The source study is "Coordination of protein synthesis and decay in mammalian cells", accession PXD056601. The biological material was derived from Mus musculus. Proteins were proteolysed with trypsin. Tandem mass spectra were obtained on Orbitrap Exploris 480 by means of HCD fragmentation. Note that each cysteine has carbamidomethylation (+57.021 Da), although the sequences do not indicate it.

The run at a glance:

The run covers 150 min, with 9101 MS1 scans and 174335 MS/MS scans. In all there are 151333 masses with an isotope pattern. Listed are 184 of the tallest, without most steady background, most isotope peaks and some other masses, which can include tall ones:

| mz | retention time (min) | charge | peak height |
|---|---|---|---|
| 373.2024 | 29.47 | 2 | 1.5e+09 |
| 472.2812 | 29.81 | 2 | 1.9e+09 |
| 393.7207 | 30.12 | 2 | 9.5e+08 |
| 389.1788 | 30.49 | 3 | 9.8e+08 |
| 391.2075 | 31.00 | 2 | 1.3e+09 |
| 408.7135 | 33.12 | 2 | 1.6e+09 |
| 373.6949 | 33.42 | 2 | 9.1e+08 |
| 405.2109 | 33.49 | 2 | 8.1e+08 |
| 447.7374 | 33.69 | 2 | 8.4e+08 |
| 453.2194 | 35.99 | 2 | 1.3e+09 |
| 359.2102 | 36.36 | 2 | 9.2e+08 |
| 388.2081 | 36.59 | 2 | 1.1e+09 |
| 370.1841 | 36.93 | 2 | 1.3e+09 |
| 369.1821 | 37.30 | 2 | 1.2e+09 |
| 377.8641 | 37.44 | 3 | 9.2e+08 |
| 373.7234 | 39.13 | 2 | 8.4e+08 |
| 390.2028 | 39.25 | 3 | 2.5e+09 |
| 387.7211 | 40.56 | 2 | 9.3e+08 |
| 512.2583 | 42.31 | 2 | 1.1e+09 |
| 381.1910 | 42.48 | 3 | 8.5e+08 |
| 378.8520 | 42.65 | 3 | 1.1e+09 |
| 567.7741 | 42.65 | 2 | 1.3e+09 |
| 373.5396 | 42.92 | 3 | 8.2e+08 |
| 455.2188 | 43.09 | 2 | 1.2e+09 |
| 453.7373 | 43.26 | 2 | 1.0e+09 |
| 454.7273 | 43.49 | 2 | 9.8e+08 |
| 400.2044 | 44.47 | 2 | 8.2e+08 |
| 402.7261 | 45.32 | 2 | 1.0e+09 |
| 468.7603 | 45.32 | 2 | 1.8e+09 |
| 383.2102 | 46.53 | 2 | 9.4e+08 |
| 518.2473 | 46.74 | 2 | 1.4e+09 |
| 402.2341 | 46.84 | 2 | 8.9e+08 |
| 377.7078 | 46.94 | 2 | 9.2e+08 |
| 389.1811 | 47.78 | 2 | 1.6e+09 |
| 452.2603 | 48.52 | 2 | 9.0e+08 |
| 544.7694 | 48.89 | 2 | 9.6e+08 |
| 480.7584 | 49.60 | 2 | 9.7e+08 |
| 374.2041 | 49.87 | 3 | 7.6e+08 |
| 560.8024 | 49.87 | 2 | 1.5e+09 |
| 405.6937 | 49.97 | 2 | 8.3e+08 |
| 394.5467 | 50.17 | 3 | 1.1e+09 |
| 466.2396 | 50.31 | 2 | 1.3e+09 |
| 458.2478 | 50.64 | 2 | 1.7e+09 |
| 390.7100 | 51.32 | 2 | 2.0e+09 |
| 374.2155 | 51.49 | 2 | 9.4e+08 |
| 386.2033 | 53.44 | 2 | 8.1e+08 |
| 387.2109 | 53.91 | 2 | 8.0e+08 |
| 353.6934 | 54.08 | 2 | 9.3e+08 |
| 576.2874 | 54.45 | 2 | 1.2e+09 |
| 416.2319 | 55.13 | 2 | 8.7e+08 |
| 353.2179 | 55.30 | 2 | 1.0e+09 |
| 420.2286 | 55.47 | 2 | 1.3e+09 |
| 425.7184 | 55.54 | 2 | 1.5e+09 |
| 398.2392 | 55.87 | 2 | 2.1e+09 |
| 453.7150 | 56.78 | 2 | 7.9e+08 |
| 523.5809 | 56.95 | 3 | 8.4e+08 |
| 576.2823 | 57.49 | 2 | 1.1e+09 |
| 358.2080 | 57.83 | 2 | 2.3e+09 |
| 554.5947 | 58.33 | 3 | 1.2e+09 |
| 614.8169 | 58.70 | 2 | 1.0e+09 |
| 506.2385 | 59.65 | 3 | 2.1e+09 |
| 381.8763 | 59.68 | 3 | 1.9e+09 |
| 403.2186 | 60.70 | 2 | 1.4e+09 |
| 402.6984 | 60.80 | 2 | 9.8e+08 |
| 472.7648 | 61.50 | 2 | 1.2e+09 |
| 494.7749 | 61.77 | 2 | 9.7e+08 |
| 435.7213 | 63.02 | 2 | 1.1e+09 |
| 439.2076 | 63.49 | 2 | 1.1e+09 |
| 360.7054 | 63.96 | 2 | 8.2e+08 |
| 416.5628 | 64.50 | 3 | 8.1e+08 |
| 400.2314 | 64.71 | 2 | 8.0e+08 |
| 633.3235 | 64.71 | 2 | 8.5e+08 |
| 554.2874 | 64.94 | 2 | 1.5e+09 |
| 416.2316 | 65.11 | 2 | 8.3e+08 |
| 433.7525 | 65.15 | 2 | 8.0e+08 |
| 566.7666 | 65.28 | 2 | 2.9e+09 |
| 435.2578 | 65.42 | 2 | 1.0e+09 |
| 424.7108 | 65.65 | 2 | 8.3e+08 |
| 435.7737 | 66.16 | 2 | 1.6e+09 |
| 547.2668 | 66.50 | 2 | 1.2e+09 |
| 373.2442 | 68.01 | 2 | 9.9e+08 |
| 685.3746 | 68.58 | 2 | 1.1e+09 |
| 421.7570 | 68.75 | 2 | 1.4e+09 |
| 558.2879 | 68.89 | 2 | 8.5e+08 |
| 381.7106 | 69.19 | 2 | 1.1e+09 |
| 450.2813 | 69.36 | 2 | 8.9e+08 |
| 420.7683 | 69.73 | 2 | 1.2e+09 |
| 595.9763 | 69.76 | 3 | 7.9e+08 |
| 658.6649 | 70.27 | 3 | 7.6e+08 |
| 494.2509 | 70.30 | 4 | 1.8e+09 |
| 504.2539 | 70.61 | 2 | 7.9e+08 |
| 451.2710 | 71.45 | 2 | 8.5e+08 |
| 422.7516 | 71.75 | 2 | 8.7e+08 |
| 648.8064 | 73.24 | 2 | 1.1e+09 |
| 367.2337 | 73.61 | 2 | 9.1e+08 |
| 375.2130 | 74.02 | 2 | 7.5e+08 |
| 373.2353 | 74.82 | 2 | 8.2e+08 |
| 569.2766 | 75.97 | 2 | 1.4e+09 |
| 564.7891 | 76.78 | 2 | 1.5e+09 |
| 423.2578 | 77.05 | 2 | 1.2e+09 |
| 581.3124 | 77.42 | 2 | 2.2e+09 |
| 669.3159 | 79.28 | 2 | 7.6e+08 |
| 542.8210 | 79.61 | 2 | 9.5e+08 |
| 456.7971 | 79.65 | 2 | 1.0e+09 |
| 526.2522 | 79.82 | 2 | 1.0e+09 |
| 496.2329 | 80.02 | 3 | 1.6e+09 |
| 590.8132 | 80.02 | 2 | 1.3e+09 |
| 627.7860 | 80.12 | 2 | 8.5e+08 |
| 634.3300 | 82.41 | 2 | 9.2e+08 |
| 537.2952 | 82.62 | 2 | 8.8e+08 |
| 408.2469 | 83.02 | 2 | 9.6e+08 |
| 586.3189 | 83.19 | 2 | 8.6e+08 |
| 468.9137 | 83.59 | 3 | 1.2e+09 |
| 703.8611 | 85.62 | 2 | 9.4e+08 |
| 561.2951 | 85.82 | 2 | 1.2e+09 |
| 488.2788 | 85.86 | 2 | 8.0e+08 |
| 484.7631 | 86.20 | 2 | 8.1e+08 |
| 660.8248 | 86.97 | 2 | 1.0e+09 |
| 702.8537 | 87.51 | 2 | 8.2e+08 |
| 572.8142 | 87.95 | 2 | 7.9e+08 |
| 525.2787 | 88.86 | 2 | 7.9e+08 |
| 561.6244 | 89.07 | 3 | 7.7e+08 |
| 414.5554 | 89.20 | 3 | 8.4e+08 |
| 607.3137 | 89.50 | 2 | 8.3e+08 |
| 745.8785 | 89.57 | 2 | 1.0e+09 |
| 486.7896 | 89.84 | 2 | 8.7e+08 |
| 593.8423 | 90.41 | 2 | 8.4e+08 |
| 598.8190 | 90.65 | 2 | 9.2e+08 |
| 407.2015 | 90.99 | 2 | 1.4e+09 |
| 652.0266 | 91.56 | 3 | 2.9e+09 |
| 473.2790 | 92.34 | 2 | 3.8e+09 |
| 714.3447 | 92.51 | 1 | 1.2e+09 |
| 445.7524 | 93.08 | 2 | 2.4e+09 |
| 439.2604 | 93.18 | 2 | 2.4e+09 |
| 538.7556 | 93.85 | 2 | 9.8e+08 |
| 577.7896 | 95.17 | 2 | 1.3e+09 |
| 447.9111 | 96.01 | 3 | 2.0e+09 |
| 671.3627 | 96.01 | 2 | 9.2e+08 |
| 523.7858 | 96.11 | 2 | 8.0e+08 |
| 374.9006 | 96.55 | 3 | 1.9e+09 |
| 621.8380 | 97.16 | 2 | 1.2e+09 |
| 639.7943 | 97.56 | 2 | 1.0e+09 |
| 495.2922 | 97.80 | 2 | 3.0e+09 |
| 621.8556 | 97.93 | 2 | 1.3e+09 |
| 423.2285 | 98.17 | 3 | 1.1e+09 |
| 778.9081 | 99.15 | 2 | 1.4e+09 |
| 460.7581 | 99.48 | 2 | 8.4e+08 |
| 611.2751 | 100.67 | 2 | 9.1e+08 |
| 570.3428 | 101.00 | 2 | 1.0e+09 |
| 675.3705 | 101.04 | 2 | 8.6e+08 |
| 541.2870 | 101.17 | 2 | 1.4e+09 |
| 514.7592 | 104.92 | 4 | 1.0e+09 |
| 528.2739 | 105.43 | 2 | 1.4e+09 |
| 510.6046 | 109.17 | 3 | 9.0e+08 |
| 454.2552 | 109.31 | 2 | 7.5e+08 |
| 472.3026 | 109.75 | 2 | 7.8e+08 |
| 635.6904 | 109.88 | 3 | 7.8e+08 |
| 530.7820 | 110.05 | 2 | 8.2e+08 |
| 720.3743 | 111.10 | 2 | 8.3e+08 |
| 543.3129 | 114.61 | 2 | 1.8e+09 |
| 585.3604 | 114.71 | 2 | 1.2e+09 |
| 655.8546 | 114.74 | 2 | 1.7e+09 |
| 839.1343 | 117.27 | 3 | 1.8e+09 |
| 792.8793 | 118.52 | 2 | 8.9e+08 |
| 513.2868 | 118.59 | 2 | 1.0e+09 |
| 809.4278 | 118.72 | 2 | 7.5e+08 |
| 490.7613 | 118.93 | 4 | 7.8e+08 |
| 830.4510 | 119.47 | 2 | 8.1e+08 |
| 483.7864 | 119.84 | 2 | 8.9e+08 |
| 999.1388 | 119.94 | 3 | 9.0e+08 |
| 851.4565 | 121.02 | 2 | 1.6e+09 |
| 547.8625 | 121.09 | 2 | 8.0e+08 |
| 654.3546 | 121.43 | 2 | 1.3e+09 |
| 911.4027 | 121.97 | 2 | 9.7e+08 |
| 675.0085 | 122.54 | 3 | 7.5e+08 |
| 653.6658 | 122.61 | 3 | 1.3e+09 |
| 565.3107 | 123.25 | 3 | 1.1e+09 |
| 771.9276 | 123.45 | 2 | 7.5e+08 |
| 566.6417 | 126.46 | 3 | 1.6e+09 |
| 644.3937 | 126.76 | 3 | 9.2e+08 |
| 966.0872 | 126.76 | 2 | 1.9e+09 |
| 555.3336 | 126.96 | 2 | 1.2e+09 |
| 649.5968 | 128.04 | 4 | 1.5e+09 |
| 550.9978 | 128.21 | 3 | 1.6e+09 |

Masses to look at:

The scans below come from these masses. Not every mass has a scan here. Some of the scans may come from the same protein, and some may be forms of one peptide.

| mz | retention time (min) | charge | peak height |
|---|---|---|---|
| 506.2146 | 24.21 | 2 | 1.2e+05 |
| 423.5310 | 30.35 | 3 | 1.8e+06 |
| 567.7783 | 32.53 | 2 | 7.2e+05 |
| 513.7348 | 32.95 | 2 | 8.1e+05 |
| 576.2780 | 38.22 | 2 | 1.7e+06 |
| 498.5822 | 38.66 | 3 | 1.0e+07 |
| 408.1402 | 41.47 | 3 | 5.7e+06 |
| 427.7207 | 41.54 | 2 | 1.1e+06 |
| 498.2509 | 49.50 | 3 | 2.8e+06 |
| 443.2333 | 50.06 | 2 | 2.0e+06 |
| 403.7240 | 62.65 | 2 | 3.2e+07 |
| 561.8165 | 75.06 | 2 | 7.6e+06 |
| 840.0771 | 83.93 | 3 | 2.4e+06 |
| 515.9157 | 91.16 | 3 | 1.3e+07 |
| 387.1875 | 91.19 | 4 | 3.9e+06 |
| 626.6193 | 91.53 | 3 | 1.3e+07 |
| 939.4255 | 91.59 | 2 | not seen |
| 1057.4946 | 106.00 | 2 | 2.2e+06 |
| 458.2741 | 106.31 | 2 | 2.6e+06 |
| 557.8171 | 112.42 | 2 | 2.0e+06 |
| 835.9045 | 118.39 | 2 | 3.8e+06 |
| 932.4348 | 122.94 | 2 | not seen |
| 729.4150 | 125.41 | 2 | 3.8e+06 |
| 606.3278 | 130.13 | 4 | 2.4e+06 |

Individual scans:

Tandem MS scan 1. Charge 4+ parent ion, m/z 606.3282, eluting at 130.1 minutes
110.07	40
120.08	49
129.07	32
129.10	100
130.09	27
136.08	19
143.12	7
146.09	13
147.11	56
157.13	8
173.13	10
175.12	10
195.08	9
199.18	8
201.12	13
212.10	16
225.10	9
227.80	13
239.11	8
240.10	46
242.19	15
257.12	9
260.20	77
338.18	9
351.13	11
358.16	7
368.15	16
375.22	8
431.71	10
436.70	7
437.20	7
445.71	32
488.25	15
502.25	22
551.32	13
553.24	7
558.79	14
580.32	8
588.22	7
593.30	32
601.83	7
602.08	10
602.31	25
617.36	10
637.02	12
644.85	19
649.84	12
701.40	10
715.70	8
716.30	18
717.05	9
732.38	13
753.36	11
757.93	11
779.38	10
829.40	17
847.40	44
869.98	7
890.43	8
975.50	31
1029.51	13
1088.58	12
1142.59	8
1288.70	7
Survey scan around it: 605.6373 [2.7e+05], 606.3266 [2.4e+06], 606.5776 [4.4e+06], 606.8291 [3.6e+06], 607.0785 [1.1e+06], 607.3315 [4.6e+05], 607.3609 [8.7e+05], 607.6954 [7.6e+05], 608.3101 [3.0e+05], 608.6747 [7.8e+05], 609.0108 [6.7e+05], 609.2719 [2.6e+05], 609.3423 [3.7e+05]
Ions assigned:
mz,ion
147.11,y1 +K
260.20,y2 +I
375.22,y3 +D
617.36,y5 +LE
732.38,y6 +D
847.40,y7 +D
975.50,y8 +K
488.25,y8++
1088.58,y9 +I
1288.70,y11 +SI
644.85,y11++
701.40,y12++ +I
757.93,y13++ +L
551.32,y14+++ +H
869.98,y15++ +S
580.32,y15+++
637.02,y17+++ +GL
257.12,b2 +QQ
129.10,y1-H2O
130.09,y1-NH3
242.19,y2-H2O
829.40,y7-H2O
239.11,b2-H2O
240.10,b2-NH3
368.15,b3-NH3
553.24,b5-H2O
753.36,b7-H2O
445.71,b8-H2O++
502.25,b9-H2O++
558.79,b10-H2O++
602.31,b11-H2O++
601.83,p-H2O++++
173.13,LS-CO internal
201.12,LS internal
225.10,SH internal
338.18,LSH internal
358.16,DLE internal
110.07,imm. H
602.08,p-H2O++++ M+1
Interpretation: QQQEGLSHLISIIKDDLEDIK, very strong
Protein: Nuclear pore complex protein Nup54 (Nup54, Q8BTS4)

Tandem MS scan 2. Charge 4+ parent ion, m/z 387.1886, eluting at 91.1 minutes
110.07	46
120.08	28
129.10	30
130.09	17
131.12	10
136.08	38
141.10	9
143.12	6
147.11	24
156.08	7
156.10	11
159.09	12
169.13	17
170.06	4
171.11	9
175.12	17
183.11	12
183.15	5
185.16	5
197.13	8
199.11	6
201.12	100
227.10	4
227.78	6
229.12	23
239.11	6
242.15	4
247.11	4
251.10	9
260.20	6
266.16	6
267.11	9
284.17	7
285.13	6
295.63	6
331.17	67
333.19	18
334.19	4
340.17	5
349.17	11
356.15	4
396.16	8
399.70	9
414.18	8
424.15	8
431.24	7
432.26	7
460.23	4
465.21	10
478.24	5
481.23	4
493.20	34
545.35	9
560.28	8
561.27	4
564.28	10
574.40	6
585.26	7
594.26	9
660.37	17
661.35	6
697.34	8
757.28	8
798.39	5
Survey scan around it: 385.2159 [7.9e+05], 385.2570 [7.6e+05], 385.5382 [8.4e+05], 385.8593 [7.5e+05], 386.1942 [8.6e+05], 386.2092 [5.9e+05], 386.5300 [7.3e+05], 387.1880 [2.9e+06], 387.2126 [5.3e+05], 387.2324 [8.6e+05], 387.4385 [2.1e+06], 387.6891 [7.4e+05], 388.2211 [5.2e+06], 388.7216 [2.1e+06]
Ions assigned:
mz,ion
147.11,y1 +K
284.17,y2 +H
431.24,y3 +F
560.28,y4 +E
697.34,y5 +H
349.17,y5++
798.39,y6 +T
399.70,y6++
481.23,y7++ +Y
229.12,b2 +DI
129.10,y1-H2O
130.09,y1-NH3
266.16,y2-H2O
340.17,y5-H2O++
594.26,y9-NH3++
201.12,a2
239.11,TH internal
242.15,LQ internal
267.11,HE internal
285.13,FH internal
414.18,HEF internal
110.07,imm. H
120.08,imm. F
136.08,imm. Y
Interpretation: DILQDYTHEFHK, very strong
Protein: Golgi SNAP receptor complex member 1 (Gosr1, O88630)

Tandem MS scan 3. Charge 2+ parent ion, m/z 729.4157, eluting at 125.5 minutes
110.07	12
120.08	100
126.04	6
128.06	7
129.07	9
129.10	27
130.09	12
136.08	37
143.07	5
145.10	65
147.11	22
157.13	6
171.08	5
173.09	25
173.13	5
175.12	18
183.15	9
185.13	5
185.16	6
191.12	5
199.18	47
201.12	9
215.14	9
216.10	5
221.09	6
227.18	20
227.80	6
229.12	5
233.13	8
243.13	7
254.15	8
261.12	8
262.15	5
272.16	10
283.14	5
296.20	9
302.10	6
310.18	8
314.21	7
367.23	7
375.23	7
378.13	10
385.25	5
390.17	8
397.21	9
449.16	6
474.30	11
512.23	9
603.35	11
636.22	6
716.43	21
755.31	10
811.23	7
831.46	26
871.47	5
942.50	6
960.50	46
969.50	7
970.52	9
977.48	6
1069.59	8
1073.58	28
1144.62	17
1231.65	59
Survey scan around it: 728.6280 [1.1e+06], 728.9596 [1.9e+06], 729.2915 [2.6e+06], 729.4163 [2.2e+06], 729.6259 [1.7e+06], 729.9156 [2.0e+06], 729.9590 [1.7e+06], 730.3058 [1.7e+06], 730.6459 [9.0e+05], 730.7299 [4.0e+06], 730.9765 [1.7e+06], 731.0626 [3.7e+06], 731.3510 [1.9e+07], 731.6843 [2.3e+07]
Ions assigned:
mz,ion
175.12,y1 +R
262.15,y2 +S
375.23,y3 +L
474.30,y4 +V
603.35,y5 +E
716.43,y6 +L
831.46,y7 +D
960.50,y8 +E
1073.58,y9 +L
1144.62,y10 +A
1231.65,y11 +S
227.18,b2 +LL
314.21,b3 +S
385.25,b4 +A
942.50,y8-H2O
296.20,b3-H2O
367.23,b4-H2O
199.18,a2
254.15,LSA-H2O internal
272.16,LSA internal
Interpretation: LLSALEDLEVLSR, very strong
Protein: Mediator of RNA polymerase II transcription subunit 4 (Med4, Q9CQA5)

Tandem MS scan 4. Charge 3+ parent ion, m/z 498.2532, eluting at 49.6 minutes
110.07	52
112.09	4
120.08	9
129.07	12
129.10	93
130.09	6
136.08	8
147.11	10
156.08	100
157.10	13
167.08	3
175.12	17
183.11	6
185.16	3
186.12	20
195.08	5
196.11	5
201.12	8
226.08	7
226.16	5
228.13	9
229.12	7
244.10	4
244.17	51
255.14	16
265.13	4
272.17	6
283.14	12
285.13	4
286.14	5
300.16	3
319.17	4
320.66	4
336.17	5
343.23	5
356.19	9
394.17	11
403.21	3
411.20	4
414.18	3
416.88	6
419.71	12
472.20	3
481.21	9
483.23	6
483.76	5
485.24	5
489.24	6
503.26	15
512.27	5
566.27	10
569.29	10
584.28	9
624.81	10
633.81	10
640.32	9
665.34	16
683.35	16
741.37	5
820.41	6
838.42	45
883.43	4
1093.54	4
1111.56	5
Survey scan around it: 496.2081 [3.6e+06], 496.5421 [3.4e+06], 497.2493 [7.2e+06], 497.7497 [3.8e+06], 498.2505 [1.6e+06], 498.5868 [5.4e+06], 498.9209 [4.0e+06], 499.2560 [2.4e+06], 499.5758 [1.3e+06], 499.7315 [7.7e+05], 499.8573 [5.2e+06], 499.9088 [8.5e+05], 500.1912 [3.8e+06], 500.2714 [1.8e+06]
Ions assigned: none
Interpretation: no confident match

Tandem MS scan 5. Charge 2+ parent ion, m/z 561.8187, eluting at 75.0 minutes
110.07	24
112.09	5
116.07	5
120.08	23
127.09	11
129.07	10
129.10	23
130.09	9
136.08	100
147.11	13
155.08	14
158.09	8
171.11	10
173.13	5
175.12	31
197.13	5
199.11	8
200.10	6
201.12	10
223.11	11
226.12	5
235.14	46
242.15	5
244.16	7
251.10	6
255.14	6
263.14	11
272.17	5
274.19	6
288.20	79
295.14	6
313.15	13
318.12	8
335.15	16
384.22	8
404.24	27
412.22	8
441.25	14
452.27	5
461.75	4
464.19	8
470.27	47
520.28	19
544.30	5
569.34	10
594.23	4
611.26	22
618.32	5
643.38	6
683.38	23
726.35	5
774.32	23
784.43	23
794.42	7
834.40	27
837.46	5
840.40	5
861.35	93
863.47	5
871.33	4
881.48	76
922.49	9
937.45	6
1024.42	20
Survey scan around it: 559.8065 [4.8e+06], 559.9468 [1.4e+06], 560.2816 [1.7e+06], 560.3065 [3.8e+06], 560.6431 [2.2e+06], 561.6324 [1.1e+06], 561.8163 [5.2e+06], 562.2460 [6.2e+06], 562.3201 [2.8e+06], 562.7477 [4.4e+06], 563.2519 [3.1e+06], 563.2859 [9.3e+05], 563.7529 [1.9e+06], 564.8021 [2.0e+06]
Ions assigned:
mz,ion
175.12,y1 +R
272.17,y2 +P
470.27,y4 +PT
569.34,y5 +V
683.38,y6 +N
784.43,y7 +T
881.48,y8 +P
441.25,y8++
129.07,b2 +GA
242.15,b3 +L
158.09,y1-NH3
255.14,y2-NH3
452.27,y4-H2O
863.47,y8-H2O
295.14,PTN-H2O internal
313.15,PTN internal
412.22,PTNV internal
112.09,imm. R-NH3
Interpretation: GALPTNVPTPR, very strong
Protein: Cleavage stimulation factor subunit 2 (Cstf2, Q8BIQ5)

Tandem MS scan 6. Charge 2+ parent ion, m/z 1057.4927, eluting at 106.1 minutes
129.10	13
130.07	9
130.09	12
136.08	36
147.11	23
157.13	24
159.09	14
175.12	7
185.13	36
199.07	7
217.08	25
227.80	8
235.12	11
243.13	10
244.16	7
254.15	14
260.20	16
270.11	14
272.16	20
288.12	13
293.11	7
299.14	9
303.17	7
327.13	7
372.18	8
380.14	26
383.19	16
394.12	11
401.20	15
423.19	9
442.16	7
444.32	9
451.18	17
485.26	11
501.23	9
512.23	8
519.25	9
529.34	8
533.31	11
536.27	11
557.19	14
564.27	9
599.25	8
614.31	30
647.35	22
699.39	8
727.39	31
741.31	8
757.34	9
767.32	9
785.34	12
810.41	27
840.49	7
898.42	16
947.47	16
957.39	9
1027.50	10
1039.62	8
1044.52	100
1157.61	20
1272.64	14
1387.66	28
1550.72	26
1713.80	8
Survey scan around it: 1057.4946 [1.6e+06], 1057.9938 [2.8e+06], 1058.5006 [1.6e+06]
Ions assigned:
mz,ion
147.11,y1 +K
260.20,y2 +I
533.31,y4 +SW
647.35,y5 +N
810.41,y6 +Y
947.47,y7 +H
1044.52,y8 +P
1157.61,y9 +L
1272.64,y10 +D
1387.66,y11 +D
1550.72,y12 +Y
185.13,b2 +IA
272.16,b3 +S
401.20,b4 +E
564.27,b5 +Y
957.39,b8 +YDD
129.10,y1-H2O
130.09,y1-NH3
1027.50,y8-NH3
254.15,b3-H2O
383.19,b4-H2O
157.13,a2
244.16,a3
536.27,a5
199.07,SE-H2O internal
217.08,SE internal
235.12,PH internal
270.11,ASE-H2O internal
288.12,ASE internal
293.11,EY internal
299.14,YY-CO internal
327.13,YY internal
380.14,SEY internal
394.12,YDD internal
442.16,YYD internal
451.18,ASEY internal
512.23,PHYN internal
557.19,YYDD internal
785.34,PHYNSW internal
136.08,imm. Y
159.09,imm. W
Interpretation: IASEYYDDLPHYNSWIK, very strong
Protein: Sphingolipid delta(4)-desaturase DES1 (Degs1, O09005)

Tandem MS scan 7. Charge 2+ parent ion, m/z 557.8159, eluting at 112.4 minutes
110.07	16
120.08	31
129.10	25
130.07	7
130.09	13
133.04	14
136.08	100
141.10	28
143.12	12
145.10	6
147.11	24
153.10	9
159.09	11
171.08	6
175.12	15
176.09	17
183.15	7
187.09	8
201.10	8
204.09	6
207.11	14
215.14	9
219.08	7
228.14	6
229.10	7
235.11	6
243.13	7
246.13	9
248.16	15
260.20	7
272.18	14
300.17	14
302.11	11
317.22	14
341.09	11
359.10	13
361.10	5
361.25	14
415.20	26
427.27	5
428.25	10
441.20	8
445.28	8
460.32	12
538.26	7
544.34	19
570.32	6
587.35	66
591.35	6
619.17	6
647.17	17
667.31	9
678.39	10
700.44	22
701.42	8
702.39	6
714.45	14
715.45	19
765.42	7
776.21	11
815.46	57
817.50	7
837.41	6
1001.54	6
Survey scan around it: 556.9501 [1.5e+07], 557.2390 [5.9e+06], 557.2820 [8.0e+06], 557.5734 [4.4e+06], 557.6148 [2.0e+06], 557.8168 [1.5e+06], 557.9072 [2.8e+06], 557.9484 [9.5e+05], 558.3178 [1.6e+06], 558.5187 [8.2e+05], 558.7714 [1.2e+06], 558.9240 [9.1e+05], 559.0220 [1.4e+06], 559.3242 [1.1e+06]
Ions assigned:
mz,ion
175.12,y1 +R
587.35,y5
700.44,y6 +I
815.46,y7 +D
1001.54,y8 +W
300.17,b2 +LW
415.20,b3 +D
570.32,y5-NH3
272.18,a2
159.09,imm. W
Interpretation: LWDIPLTTR, very strong
Protein: tRNA endonuclease ANKZF1 (Ankzf1, Q80UU1)
Further peaks fit a co-eluting peptide: ESCLEAYTGIVQGLK, 3+, precursor 556.62. Ions: y1 147.11, y2 260.20, y3 317.22, y4 445.28, y5 544.34, y7 714.45

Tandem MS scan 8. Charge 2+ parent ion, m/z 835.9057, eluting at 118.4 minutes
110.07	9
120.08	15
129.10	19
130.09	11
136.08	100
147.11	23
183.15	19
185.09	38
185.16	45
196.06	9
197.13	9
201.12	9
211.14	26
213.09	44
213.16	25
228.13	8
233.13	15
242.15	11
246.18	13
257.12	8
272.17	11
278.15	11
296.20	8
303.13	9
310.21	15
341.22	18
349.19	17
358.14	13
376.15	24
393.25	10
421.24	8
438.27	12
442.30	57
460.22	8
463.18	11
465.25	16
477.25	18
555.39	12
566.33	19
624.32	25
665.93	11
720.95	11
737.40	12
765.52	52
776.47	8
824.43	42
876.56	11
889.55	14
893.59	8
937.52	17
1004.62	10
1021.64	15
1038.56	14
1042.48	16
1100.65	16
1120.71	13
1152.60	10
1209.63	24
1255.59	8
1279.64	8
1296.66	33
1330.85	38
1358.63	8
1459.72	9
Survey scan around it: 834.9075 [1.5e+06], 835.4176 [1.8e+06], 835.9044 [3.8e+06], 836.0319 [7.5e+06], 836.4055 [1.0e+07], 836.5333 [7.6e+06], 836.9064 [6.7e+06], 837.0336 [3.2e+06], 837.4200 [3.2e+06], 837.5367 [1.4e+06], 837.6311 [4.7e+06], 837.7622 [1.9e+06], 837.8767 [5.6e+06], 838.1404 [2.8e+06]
Ions assigned:
mz,ion
147.11,y1 +K
465.25,y4 +FGN
1042.48,y9
1255.59,y11 +NV
303.13,b4
129.10,y1-H2O
130.09,y1-NH3
120.08,imm. F
Interpretation: SSAGLNVDFESVFGNK, moderate
Protein: Phosphatidylinositol-binding clathrin assembly protein (Picalm, Q7M6Y3), if the peptide is right

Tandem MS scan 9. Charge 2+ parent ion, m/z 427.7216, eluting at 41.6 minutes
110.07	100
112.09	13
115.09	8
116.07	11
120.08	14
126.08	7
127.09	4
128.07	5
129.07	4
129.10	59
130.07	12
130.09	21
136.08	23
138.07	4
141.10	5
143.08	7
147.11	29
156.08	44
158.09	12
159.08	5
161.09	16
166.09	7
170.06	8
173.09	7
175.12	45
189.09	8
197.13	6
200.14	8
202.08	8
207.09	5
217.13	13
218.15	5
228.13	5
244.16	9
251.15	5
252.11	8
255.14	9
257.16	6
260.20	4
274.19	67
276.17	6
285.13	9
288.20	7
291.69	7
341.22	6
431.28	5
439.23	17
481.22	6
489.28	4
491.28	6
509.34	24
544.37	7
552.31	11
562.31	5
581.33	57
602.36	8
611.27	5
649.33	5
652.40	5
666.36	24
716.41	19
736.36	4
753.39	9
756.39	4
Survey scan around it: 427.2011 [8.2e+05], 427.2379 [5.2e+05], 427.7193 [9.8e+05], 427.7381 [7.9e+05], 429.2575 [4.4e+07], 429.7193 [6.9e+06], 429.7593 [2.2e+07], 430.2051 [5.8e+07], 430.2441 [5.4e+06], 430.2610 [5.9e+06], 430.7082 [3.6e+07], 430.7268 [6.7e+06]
Ions assigned:
mz,ion
175.12,y1 +R
274.19,y2 +V
666.36,y5 +QTY
753.39,y6 +S
189.09,b2 +TS
158.09,y1-NH3
257.16,y2-NH3
649.33,y5-NH3
736.36,y6-NH3
161.09,a2
112.09,imm. R-NH3
136.08,imm. Y
Interpretation: TSQTYVR, very weak
Protein: Neurotrophin-3 (Ntf3, P20181), if the peptide is right

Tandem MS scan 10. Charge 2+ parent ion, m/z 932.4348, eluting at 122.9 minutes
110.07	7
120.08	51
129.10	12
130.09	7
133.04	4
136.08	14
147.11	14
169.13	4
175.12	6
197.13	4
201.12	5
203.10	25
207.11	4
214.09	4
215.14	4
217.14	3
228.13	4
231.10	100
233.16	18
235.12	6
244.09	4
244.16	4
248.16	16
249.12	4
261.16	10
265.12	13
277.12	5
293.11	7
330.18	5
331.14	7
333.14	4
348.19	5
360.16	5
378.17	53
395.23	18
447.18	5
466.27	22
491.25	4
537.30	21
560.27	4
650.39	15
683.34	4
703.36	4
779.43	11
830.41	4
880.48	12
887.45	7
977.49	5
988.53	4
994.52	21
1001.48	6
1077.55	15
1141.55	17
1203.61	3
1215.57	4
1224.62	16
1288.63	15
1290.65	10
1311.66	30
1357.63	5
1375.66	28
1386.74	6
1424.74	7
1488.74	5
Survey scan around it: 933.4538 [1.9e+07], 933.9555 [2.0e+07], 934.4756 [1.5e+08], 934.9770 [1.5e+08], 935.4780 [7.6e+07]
Ions assigned:
mz,ion
147.11,y1 +K
683.34,y5
830.41,y6 +F
1001.48,y8 +NG
1215.57,y10 +DV
293.11,b2 +EY
129.10,y1-H2O
130.09,y1-NH3
265.12,a2
120.08,imm. F
136.08,imm. Y
Interpretation: EYLNEDVNGFMEYLK, strong
Protein: Zinc finger CCHC domain-containing protein 9 (Zcchc9, Q8R1J3)

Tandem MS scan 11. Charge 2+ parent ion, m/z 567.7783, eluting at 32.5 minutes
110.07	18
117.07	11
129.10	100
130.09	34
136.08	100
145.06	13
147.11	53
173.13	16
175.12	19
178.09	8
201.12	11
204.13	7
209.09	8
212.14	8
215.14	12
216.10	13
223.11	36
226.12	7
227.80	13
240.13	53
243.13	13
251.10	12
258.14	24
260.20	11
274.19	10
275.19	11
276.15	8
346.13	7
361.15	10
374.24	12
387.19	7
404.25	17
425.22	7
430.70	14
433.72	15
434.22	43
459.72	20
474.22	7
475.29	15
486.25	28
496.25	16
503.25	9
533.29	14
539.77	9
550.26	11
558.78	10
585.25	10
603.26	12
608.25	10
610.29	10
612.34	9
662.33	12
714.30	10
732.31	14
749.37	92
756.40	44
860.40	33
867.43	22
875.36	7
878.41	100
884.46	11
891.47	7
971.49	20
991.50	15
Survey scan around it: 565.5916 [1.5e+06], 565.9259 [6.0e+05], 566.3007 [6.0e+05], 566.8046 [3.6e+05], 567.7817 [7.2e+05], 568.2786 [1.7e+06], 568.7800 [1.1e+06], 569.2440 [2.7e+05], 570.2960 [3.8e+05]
Ions assigned:
mz,ion
147.11,y1 +K
260.20,y2 +I
374.24,y3 +N
475.29,y4 +T
612.34,y5 +H
756.40,y7 +GS
884.46,y8 +Q
971.49,y9 +S
486.25,y9++
251.10,b2 +YS
875.36,b8
129.10,y1-H2O
130.09,y1-NH3
867.43,y8-NH3
433.72,y8-H2O++
434.22,y8-NH3++
361.15,b3-H2O
223.11,a2
558.78,p-H2O++
110.07,imm. H
136.08,imm. Y
Interpretation: YSQGSHTNIK, very strong
Protein: Ligand-dependent nuclear receptor-interacting factor 1 (Lrif1, Q8CDD9)

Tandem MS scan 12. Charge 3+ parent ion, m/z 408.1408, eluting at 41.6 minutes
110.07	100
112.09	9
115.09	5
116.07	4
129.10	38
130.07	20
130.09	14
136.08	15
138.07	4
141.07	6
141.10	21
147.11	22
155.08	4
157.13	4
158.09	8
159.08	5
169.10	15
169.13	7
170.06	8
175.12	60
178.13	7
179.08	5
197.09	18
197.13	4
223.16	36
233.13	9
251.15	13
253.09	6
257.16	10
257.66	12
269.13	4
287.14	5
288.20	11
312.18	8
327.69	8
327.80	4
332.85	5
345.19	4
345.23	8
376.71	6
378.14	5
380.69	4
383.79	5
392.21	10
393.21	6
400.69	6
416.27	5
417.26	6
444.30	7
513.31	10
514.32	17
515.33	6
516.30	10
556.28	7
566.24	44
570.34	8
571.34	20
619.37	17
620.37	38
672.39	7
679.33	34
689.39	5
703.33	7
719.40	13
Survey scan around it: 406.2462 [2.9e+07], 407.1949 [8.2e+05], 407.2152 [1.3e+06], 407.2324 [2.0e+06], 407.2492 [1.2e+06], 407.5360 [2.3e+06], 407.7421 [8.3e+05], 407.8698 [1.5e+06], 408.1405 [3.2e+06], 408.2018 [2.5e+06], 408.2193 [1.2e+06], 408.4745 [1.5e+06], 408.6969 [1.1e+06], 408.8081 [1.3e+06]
Ions assigned: none
Interpretation: not identified

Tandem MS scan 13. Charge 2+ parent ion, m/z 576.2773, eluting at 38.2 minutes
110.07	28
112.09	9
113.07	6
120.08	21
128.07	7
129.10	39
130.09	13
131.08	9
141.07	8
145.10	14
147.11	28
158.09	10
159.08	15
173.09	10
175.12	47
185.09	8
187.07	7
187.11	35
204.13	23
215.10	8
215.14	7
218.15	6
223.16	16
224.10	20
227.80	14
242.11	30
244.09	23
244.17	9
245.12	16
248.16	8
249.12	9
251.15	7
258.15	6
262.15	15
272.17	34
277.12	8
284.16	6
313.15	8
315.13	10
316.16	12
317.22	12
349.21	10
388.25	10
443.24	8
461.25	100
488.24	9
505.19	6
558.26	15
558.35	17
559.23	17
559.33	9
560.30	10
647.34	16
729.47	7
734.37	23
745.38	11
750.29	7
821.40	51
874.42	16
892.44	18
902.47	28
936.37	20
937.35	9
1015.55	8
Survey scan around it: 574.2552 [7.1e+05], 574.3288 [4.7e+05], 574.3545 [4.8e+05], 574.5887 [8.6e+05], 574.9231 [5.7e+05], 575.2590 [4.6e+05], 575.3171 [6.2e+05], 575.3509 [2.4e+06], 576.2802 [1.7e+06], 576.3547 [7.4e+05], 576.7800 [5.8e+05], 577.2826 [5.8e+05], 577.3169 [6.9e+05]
Ions assigned:
mz,ion
147.11,y1 +K
204.13,y2 +G
317.22,y3 +L
388.25,y4 +A
560.30,y6 +GD
647.34,y7 +S
734.37,y8 +S
821.40,y9 +S
892.44,y10 +A
159.08,b2 +GT
129.10,y1-H2O
130.09,y1-NH3
187.11,y2-NH3
874.42,y10-H2O
488.24,y11-H2O++
141.07,b2-H2O
242.11,b3-H2O
313.15,b4-H2O
131.08,a2
244.09,GDA internal
Interpretation: GTTASSSGDALGK, very strong
Protein: Transcription factor E2-alpha (Tcf3, P15806)

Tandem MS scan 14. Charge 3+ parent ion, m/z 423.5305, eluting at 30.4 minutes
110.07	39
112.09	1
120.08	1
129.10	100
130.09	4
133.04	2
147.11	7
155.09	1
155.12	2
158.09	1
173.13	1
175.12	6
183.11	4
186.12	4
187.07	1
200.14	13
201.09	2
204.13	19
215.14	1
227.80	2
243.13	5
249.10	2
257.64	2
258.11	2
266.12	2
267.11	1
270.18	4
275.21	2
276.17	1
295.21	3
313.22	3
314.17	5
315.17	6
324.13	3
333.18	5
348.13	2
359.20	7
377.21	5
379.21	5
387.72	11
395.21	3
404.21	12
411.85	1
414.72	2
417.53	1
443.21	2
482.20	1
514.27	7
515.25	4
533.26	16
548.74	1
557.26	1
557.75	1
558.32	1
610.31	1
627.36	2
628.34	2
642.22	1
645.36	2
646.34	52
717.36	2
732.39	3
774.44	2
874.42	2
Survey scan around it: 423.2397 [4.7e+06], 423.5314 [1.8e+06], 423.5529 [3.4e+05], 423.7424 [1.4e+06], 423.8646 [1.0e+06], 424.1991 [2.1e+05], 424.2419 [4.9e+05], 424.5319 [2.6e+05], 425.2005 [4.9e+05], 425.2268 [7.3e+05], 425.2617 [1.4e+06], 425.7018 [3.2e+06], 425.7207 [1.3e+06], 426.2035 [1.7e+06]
Ions assigned:
mz,ion
175.12,y1 +R
276.17,y2 +T
377.21,y3 +T
514.27,y4 +H
257.64,y4++
627.36,y5 +L
874.42,y7 +SC
266.12,b2 +HQ
482.20,b4 +ES
642.22,b5 +C
158.09,y1-NH3
359.20,y3-H2O
557.26,y9-H2O++
557.75,y9-NH3++
249.10,b2-NH3
417.53,p-H2O+++
110.07,imm. H
112.09,imm. R-NH3
133.04,imm. C(cam)
Interpretation: HQESCLHTTR, very strong
Protein: RAB6A-GEF complex partner protein 2 (Rgp1, Q8BHT7)

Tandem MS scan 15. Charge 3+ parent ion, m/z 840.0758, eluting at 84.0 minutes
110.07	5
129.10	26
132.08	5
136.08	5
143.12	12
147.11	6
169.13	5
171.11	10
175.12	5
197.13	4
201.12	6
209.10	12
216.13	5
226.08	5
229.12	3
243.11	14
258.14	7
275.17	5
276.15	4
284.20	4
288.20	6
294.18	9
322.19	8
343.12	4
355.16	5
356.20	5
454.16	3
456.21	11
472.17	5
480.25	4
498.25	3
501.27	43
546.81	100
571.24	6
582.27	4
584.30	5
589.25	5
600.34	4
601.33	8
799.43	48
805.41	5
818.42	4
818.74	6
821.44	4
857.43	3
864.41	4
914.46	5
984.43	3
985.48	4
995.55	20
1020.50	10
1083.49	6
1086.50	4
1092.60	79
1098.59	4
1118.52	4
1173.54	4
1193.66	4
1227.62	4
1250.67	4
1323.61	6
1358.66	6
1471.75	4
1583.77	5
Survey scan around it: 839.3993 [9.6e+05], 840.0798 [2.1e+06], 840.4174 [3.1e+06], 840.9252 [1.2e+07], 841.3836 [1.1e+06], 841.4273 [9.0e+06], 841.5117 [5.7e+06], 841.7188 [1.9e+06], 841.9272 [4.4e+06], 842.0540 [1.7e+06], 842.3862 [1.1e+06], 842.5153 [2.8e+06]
Ions assigned:
mz,ion
147.11,y1 +K
275.17,y2 +Q
501.27,y4 +PE
600.34,y5 +V
857.43,y7 +EQ
914.46,y8 +G
1086.50,y10 +GD
1173.54,y11 +S
1583.77,y15
171.11,b2 +GL
284.20,b3 +L
129.10,y1-H2O
258.14,y2-NH3
1471.75,b15-H2O
143.12,a2
136.08,imm. Y
Interpretation: GLLSGEYSKPALESGDGEQVPEQK, strong
Protein: Ubiquitin carboxyl-terminal hydrolase 5 (Usp5, P56399)

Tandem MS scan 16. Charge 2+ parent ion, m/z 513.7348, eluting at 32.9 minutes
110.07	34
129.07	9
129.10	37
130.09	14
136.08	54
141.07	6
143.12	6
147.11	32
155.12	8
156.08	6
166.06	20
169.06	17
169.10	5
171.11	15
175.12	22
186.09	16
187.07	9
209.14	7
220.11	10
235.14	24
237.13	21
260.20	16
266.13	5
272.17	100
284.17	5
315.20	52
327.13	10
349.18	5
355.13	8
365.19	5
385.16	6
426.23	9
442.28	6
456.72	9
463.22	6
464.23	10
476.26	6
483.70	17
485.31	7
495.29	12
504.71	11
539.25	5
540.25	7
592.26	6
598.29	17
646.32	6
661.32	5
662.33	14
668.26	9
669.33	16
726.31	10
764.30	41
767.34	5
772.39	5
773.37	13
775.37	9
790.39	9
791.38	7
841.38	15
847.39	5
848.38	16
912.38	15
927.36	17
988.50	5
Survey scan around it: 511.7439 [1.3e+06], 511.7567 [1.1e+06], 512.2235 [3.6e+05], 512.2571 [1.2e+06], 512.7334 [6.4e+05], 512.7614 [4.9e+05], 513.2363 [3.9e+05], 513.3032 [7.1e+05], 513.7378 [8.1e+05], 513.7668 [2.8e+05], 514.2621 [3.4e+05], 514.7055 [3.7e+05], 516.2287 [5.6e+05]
Ions assigned:
mz,ion
175.12,y1 +R
272.17,y2 +P
598.29,y5 +PND
669.33,y6 +A
841.38,y8 +GD
186.09,b2 +GQ
767.34,y7-NH3
169.06,b2-NH3
327.13,PND internal
Interpretation: GQGDAPNDPR, very strong
Protein: a variant or close relative of Cleavage stimulation factor subunit 2 (Cstf2, Q8BIQ5)

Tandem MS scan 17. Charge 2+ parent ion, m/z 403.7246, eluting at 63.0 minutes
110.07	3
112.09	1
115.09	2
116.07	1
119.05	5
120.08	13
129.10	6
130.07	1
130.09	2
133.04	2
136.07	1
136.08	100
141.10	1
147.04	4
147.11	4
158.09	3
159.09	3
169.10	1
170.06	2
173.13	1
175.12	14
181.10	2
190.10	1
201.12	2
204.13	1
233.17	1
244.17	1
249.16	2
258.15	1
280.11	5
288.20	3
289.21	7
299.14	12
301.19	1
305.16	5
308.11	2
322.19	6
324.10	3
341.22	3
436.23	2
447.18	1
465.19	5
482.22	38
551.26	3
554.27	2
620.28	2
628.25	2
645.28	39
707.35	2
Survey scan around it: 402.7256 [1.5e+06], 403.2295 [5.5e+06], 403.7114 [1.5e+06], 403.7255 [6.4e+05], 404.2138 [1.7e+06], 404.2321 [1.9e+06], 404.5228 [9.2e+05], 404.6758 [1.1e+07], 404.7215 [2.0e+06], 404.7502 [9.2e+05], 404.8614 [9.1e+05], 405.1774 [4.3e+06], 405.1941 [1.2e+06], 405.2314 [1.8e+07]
Ions assigned:
mz,ion
147.11,y1 +K
204.13,y2 +G
482.22,y4 +YD
129.10,y1-H2O
130.09,y1-NH3
465.19,y4-NH3
136.08,imm. Y
Interpretation: KPVYDGK, moderate
Protein: Protein argonaute-1 (Ago1, Q8CJG1), if the peptide is right

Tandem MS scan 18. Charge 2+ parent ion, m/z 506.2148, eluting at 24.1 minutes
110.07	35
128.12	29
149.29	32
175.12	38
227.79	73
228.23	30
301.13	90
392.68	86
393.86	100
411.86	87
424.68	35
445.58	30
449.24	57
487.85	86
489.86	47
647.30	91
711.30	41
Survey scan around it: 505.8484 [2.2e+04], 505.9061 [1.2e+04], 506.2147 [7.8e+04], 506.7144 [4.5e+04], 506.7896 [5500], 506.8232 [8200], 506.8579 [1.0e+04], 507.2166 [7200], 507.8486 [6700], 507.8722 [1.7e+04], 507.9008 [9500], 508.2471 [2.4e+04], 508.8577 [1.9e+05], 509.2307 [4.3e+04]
Ions assigned:
mz,ion
175.12,y1 +R
449.24,y3 +HH
711.30,y5 +M(ox)D
424.68,y6++ +H
301.13,b2 +YH
647.30,y5-CH4SO
392.68,y6-CH4SO++
110.07,imm. H
Interpretation: YHM(ox)DHHR, very strong
Protein: Sphingolipid delta(4)-desaturase DES1 (Degs1, O09005)

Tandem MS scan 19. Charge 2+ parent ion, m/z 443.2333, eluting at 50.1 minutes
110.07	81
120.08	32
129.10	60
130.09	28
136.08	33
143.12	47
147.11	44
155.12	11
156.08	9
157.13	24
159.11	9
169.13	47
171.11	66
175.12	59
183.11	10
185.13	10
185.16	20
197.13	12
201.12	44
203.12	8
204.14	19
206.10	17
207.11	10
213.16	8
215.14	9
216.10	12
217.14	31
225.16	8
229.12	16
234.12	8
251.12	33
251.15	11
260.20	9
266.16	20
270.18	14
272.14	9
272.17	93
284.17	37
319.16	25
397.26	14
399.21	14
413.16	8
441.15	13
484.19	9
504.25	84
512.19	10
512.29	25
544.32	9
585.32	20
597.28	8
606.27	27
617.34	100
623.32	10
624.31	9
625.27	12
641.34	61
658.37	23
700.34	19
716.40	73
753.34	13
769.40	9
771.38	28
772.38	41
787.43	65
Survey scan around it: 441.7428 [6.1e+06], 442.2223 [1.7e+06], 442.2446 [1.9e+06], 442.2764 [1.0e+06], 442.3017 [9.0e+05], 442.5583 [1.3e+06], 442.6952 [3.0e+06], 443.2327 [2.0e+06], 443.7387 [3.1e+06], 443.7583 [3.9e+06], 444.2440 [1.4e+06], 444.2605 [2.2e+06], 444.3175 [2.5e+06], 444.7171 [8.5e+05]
Ions assigned:
mz,ion
175.12,y1 +R
399.21,y3 +SH
512.29,y4 +L
641.34,y5 +E
772.38,y6 +M
623.32,y5-H2O
624.31,y5-NH3
217.14,a2
110.07,imm. H
Interpretation: LMELSHR, very strong
Protein: Nuclear pore complex protein Nup54 (Nup54, Q8BTS4)
Further peaks fit a co-eluting peptide: IADMGHLK, 2+, precursor 442.74. Ions: y1 147.11, b2 185.13, y2 260.20, y3 397.26, y5 585.32, b6 625.27, y6 700.34, y7 771.38

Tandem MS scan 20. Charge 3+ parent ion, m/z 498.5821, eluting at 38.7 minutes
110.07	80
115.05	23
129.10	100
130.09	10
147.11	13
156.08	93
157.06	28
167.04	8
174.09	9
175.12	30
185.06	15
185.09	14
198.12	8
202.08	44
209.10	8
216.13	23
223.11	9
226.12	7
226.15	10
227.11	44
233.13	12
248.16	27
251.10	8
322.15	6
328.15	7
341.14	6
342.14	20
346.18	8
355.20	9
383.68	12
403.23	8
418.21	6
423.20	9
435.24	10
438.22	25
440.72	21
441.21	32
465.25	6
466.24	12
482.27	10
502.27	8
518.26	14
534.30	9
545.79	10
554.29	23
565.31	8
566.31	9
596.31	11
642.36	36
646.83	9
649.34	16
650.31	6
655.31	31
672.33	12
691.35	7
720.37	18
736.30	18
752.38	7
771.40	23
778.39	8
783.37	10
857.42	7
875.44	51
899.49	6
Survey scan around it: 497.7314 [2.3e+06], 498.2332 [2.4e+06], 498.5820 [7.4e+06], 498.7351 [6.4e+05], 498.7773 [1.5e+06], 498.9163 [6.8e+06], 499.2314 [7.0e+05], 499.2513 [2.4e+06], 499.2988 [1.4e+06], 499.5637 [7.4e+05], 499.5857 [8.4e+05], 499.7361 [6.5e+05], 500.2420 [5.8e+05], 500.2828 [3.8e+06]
Ions assigned: none
Interpretation: none found

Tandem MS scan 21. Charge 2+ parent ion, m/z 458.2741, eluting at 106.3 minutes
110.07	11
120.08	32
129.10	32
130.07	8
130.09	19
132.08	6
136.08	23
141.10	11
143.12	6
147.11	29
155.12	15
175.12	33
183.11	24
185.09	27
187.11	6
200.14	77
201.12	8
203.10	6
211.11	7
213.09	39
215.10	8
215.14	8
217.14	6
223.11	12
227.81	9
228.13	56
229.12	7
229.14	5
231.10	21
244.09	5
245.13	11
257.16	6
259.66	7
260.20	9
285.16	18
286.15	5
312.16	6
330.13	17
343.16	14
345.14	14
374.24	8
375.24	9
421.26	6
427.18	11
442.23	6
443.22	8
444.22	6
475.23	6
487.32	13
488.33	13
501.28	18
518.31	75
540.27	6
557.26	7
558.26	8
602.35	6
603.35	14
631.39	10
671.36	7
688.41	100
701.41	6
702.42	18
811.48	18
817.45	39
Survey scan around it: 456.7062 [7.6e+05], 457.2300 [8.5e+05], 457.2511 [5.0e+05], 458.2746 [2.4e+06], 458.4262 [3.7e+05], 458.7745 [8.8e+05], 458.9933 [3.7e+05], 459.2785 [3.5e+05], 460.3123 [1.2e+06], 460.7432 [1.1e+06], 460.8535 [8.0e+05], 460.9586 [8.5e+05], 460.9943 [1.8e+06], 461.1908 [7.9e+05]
Ions assigned:
mz,ion
175.12,y1 +R
421.26,y3 +FV
518.31,y4 +P
259.66,y4++
631.39,y5 +L
688.41,y6 +G
228.13,b2 +NL
285.16,b3 +G
501.28,y4-NH3
211.11,b2-NH3
200.14,a2
257.16,a3
217.14,PF-CO internal
245.13,PF internal
120.08,imm. F
Interpretation: NLGLPFVR, very strong
Protein: 2-(3-amino-3-carboxypropyl)histidine synthase subunit 1 (Dph1, Q5NCQ5)

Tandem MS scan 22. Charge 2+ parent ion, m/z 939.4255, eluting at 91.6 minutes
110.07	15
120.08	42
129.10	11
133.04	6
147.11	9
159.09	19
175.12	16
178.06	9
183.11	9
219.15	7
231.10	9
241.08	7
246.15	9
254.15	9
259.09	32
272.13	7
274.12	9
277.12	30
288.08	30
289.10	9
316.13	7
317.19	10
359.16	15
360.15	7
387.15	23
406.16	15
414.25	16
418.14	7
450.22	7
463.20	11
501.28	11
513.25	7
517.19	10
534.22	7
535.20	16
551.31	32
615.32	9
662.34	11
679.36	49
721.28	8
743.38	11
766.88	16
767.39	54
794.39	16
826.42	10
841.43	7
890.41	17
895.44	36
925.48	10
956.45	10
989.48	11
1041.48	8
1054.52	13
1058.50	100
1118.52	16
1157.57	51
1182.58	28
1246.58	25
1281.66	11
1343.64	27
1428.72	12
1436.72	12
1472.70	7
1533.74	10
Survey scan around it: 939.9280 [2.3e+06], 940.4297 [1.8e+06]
Ions assigned:
mz,ion
175.12,y1 +R
246.15,y2 +A
317.19,y3 +A
551.31,y5 +PH
679.36,y6 +Q
794.39,y7 +D
895.44,y8 +T
1058.50,y9 +Y
1157.57,y10 +V
1343.64,y11 +W
1472.70,y12 +E
259.09,b2 +EE
406.16,b3 +F
535.20,b4 +E
721.28,b5 +W
662.34,y6-NH3
1041.48,y9-NH3
241.08,b2-H2O
517.19,b4-H2O
231.10,a2
277.12,EF internal
316.13,EW internal
463.20,FEW internal
110.07,imm. H
120.08,imm. F
159.09,imm. W
Interpretation: EEFEWVYTDQPHAAR, very strong
Protein: Sphingolipid delta(4)-desaturase DES1 (Degs1, O09005)

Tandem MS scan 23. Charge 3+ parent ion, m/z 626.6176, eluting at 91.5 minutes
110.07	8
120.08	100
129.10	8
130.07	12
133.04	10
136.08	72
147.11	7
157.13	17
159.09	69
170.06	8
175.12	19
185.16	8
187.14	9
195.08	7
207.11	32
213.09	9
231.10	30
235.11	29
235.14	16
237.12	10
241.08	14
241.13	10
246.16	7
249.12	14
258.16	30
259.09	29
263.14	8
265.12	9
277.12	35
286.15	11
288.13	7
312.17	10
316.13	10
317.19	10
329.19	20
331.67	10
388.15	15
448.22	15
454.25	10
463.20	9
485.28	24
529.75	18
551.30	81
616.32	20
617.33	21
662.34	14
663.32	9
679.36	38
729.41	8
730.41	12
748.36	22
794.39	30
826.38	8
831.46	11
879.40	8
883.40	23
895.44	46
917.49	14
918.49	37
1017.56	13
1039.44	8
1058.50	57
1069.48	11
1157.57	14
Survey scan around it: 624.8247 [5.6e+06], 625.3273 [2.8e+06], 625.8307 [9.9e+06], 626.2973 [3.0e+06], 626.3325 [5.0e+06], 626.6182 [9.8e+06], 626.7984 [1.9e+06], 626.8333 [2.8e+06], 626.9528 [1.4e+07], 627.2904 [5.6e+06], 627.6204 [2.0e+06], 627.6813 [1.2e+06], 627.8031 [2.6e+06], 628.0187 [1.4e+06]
The same neutral mass as scan 22, in a different charge state and at about the same time. Shared peaks include scan 22's y1, y2, y5, y6, y7, y8, y9 and y10.
Ions assigned:
mz,ion
175.12,y1 +R
246.16,y2 +A
454.25,y4 +HA
551.30,y5 +P
679.36,y6 +Q
794.39,y7 +D
895.44,y8 +T
448.22,y8++
1058.50,y9 +Y
529.75,y9++
1157.57,y10 +V
259.09,b2 +EE
662.34,y6-NH3
331.67,y6-NH3++
663.32,y11-H2O++
241.08,b2-H2O
388.15,b3-H2O
231.10,a2
235.14,VY-CO internal
237.12,YT-CO internal
249.12,EF-CO internal
258.16,WV-CO internal
263.14,VY internal
265.12,YT internal
277.12,EF internal
286.15,WV internal
288.13,EW-CO internal
316.13,EW internal
463.20,FEW internal
110.07,imm. H
120.08,imm. F
136.08,imm. Y
159.09,imm. W
Interpretation: EEFEWVYTDQPHAAR, very strong
Protein: Sphingolipid delta(4)-desaturase DES1 (Degs1, O09005)

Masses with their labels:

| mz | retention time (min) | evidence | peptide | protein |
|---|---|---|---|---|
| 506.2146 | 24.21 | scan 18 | YHM(ox)DHHR | Degs1 |
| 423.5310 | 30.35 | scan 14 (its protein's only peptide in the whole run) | HQESCLHTTR | Rgp1 (rests on one peptide) |
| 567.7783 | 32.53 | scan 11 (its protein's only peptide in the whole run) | YSQGSHTNIK | Lrif1 (rests on one peptide) |
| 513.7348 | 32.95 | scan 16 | GQGDAPNDPR | a variant or close relative of Cstf2 |
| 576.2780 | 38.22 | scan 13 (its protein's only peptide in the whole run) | GTTASSSGDALGK | Tcf3 (rests on one peptide) |
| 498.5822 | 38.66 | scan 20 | unknown | - |
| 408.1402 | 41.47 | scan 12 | unknown | - |
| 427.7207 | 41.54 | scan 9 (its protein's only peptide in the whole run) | TSQTYVR (only a guess) | Ntf3, if the peptide is right (rests on one peptide) |
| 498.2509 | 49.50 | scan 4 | unknown | - |
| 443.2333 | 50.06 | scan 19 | LMELSHR | Nup54 |
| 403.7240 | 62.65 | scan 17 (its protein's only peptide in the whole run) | KPVYDGK (uncertain) | Ago1, if the peptide is right (rests on one peptide) |
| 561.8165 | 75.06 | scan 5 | GALPTNVPTPR | Cstf2 |
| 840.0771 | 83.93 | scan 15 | GLLSGEYSKPALESGDGEQVPEQK | Usp5 |
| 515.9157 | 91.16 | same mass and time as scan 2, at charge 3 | DILQDYTHEFHK | Gosr1 |
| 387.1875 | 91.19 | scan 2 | DILQDYTHEFHK | Gosr1 |
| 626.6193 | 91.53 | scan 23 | EEFEWVYTDQPHAAR | Degs1 |
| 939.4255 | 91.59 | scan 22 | EEFEWVYTDQPHAAR | Degs1 |
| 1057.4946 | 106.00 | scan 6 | IASEYYDDLPHYNSWIK | Degs1 |
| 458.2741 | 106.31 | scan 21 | NLGLPFVR | Dph1 |
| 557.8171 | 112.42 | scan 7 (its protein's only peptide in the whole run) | LWDIPLTTR | Ankzf1 (rests on one peptide) |
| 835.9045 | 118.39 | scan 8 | SSAGLNVDFESVFGNK (uncertain) | Picalm, if the peptide is right |
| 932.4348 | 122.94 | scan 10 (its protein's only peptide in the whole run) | EYLNEDVNGFMEYLK | Zcchc9 (rests on one peptide) |
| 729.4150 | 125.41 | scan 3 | LLSALEDLEVLSR | Med4 |
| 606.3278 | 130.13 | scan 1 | QQQEGLSHLISIIKDDLEDIK | Nup54 |

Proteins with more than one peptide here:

- Scans 1 and 19: 2 peptides of Nuclear pore complex protein Nup54 (Nup54, Q8BTS4). These scans cover residues 382-388 and 472-492 of its 510 residues.
- Scans 5 and 16: 2 peptides of Cleavage stimulation factor subunit 2 (Cstf2, Q8BIQ5) or of its close relatives.
- Scans 6, 18, 22 and 23: 3 peptides of Sphingolipid delta(4)-desaturase DES1 (Degs1, O09005). These scans cover residues 8-22, 127-133 and 279-295 of its 323 residues.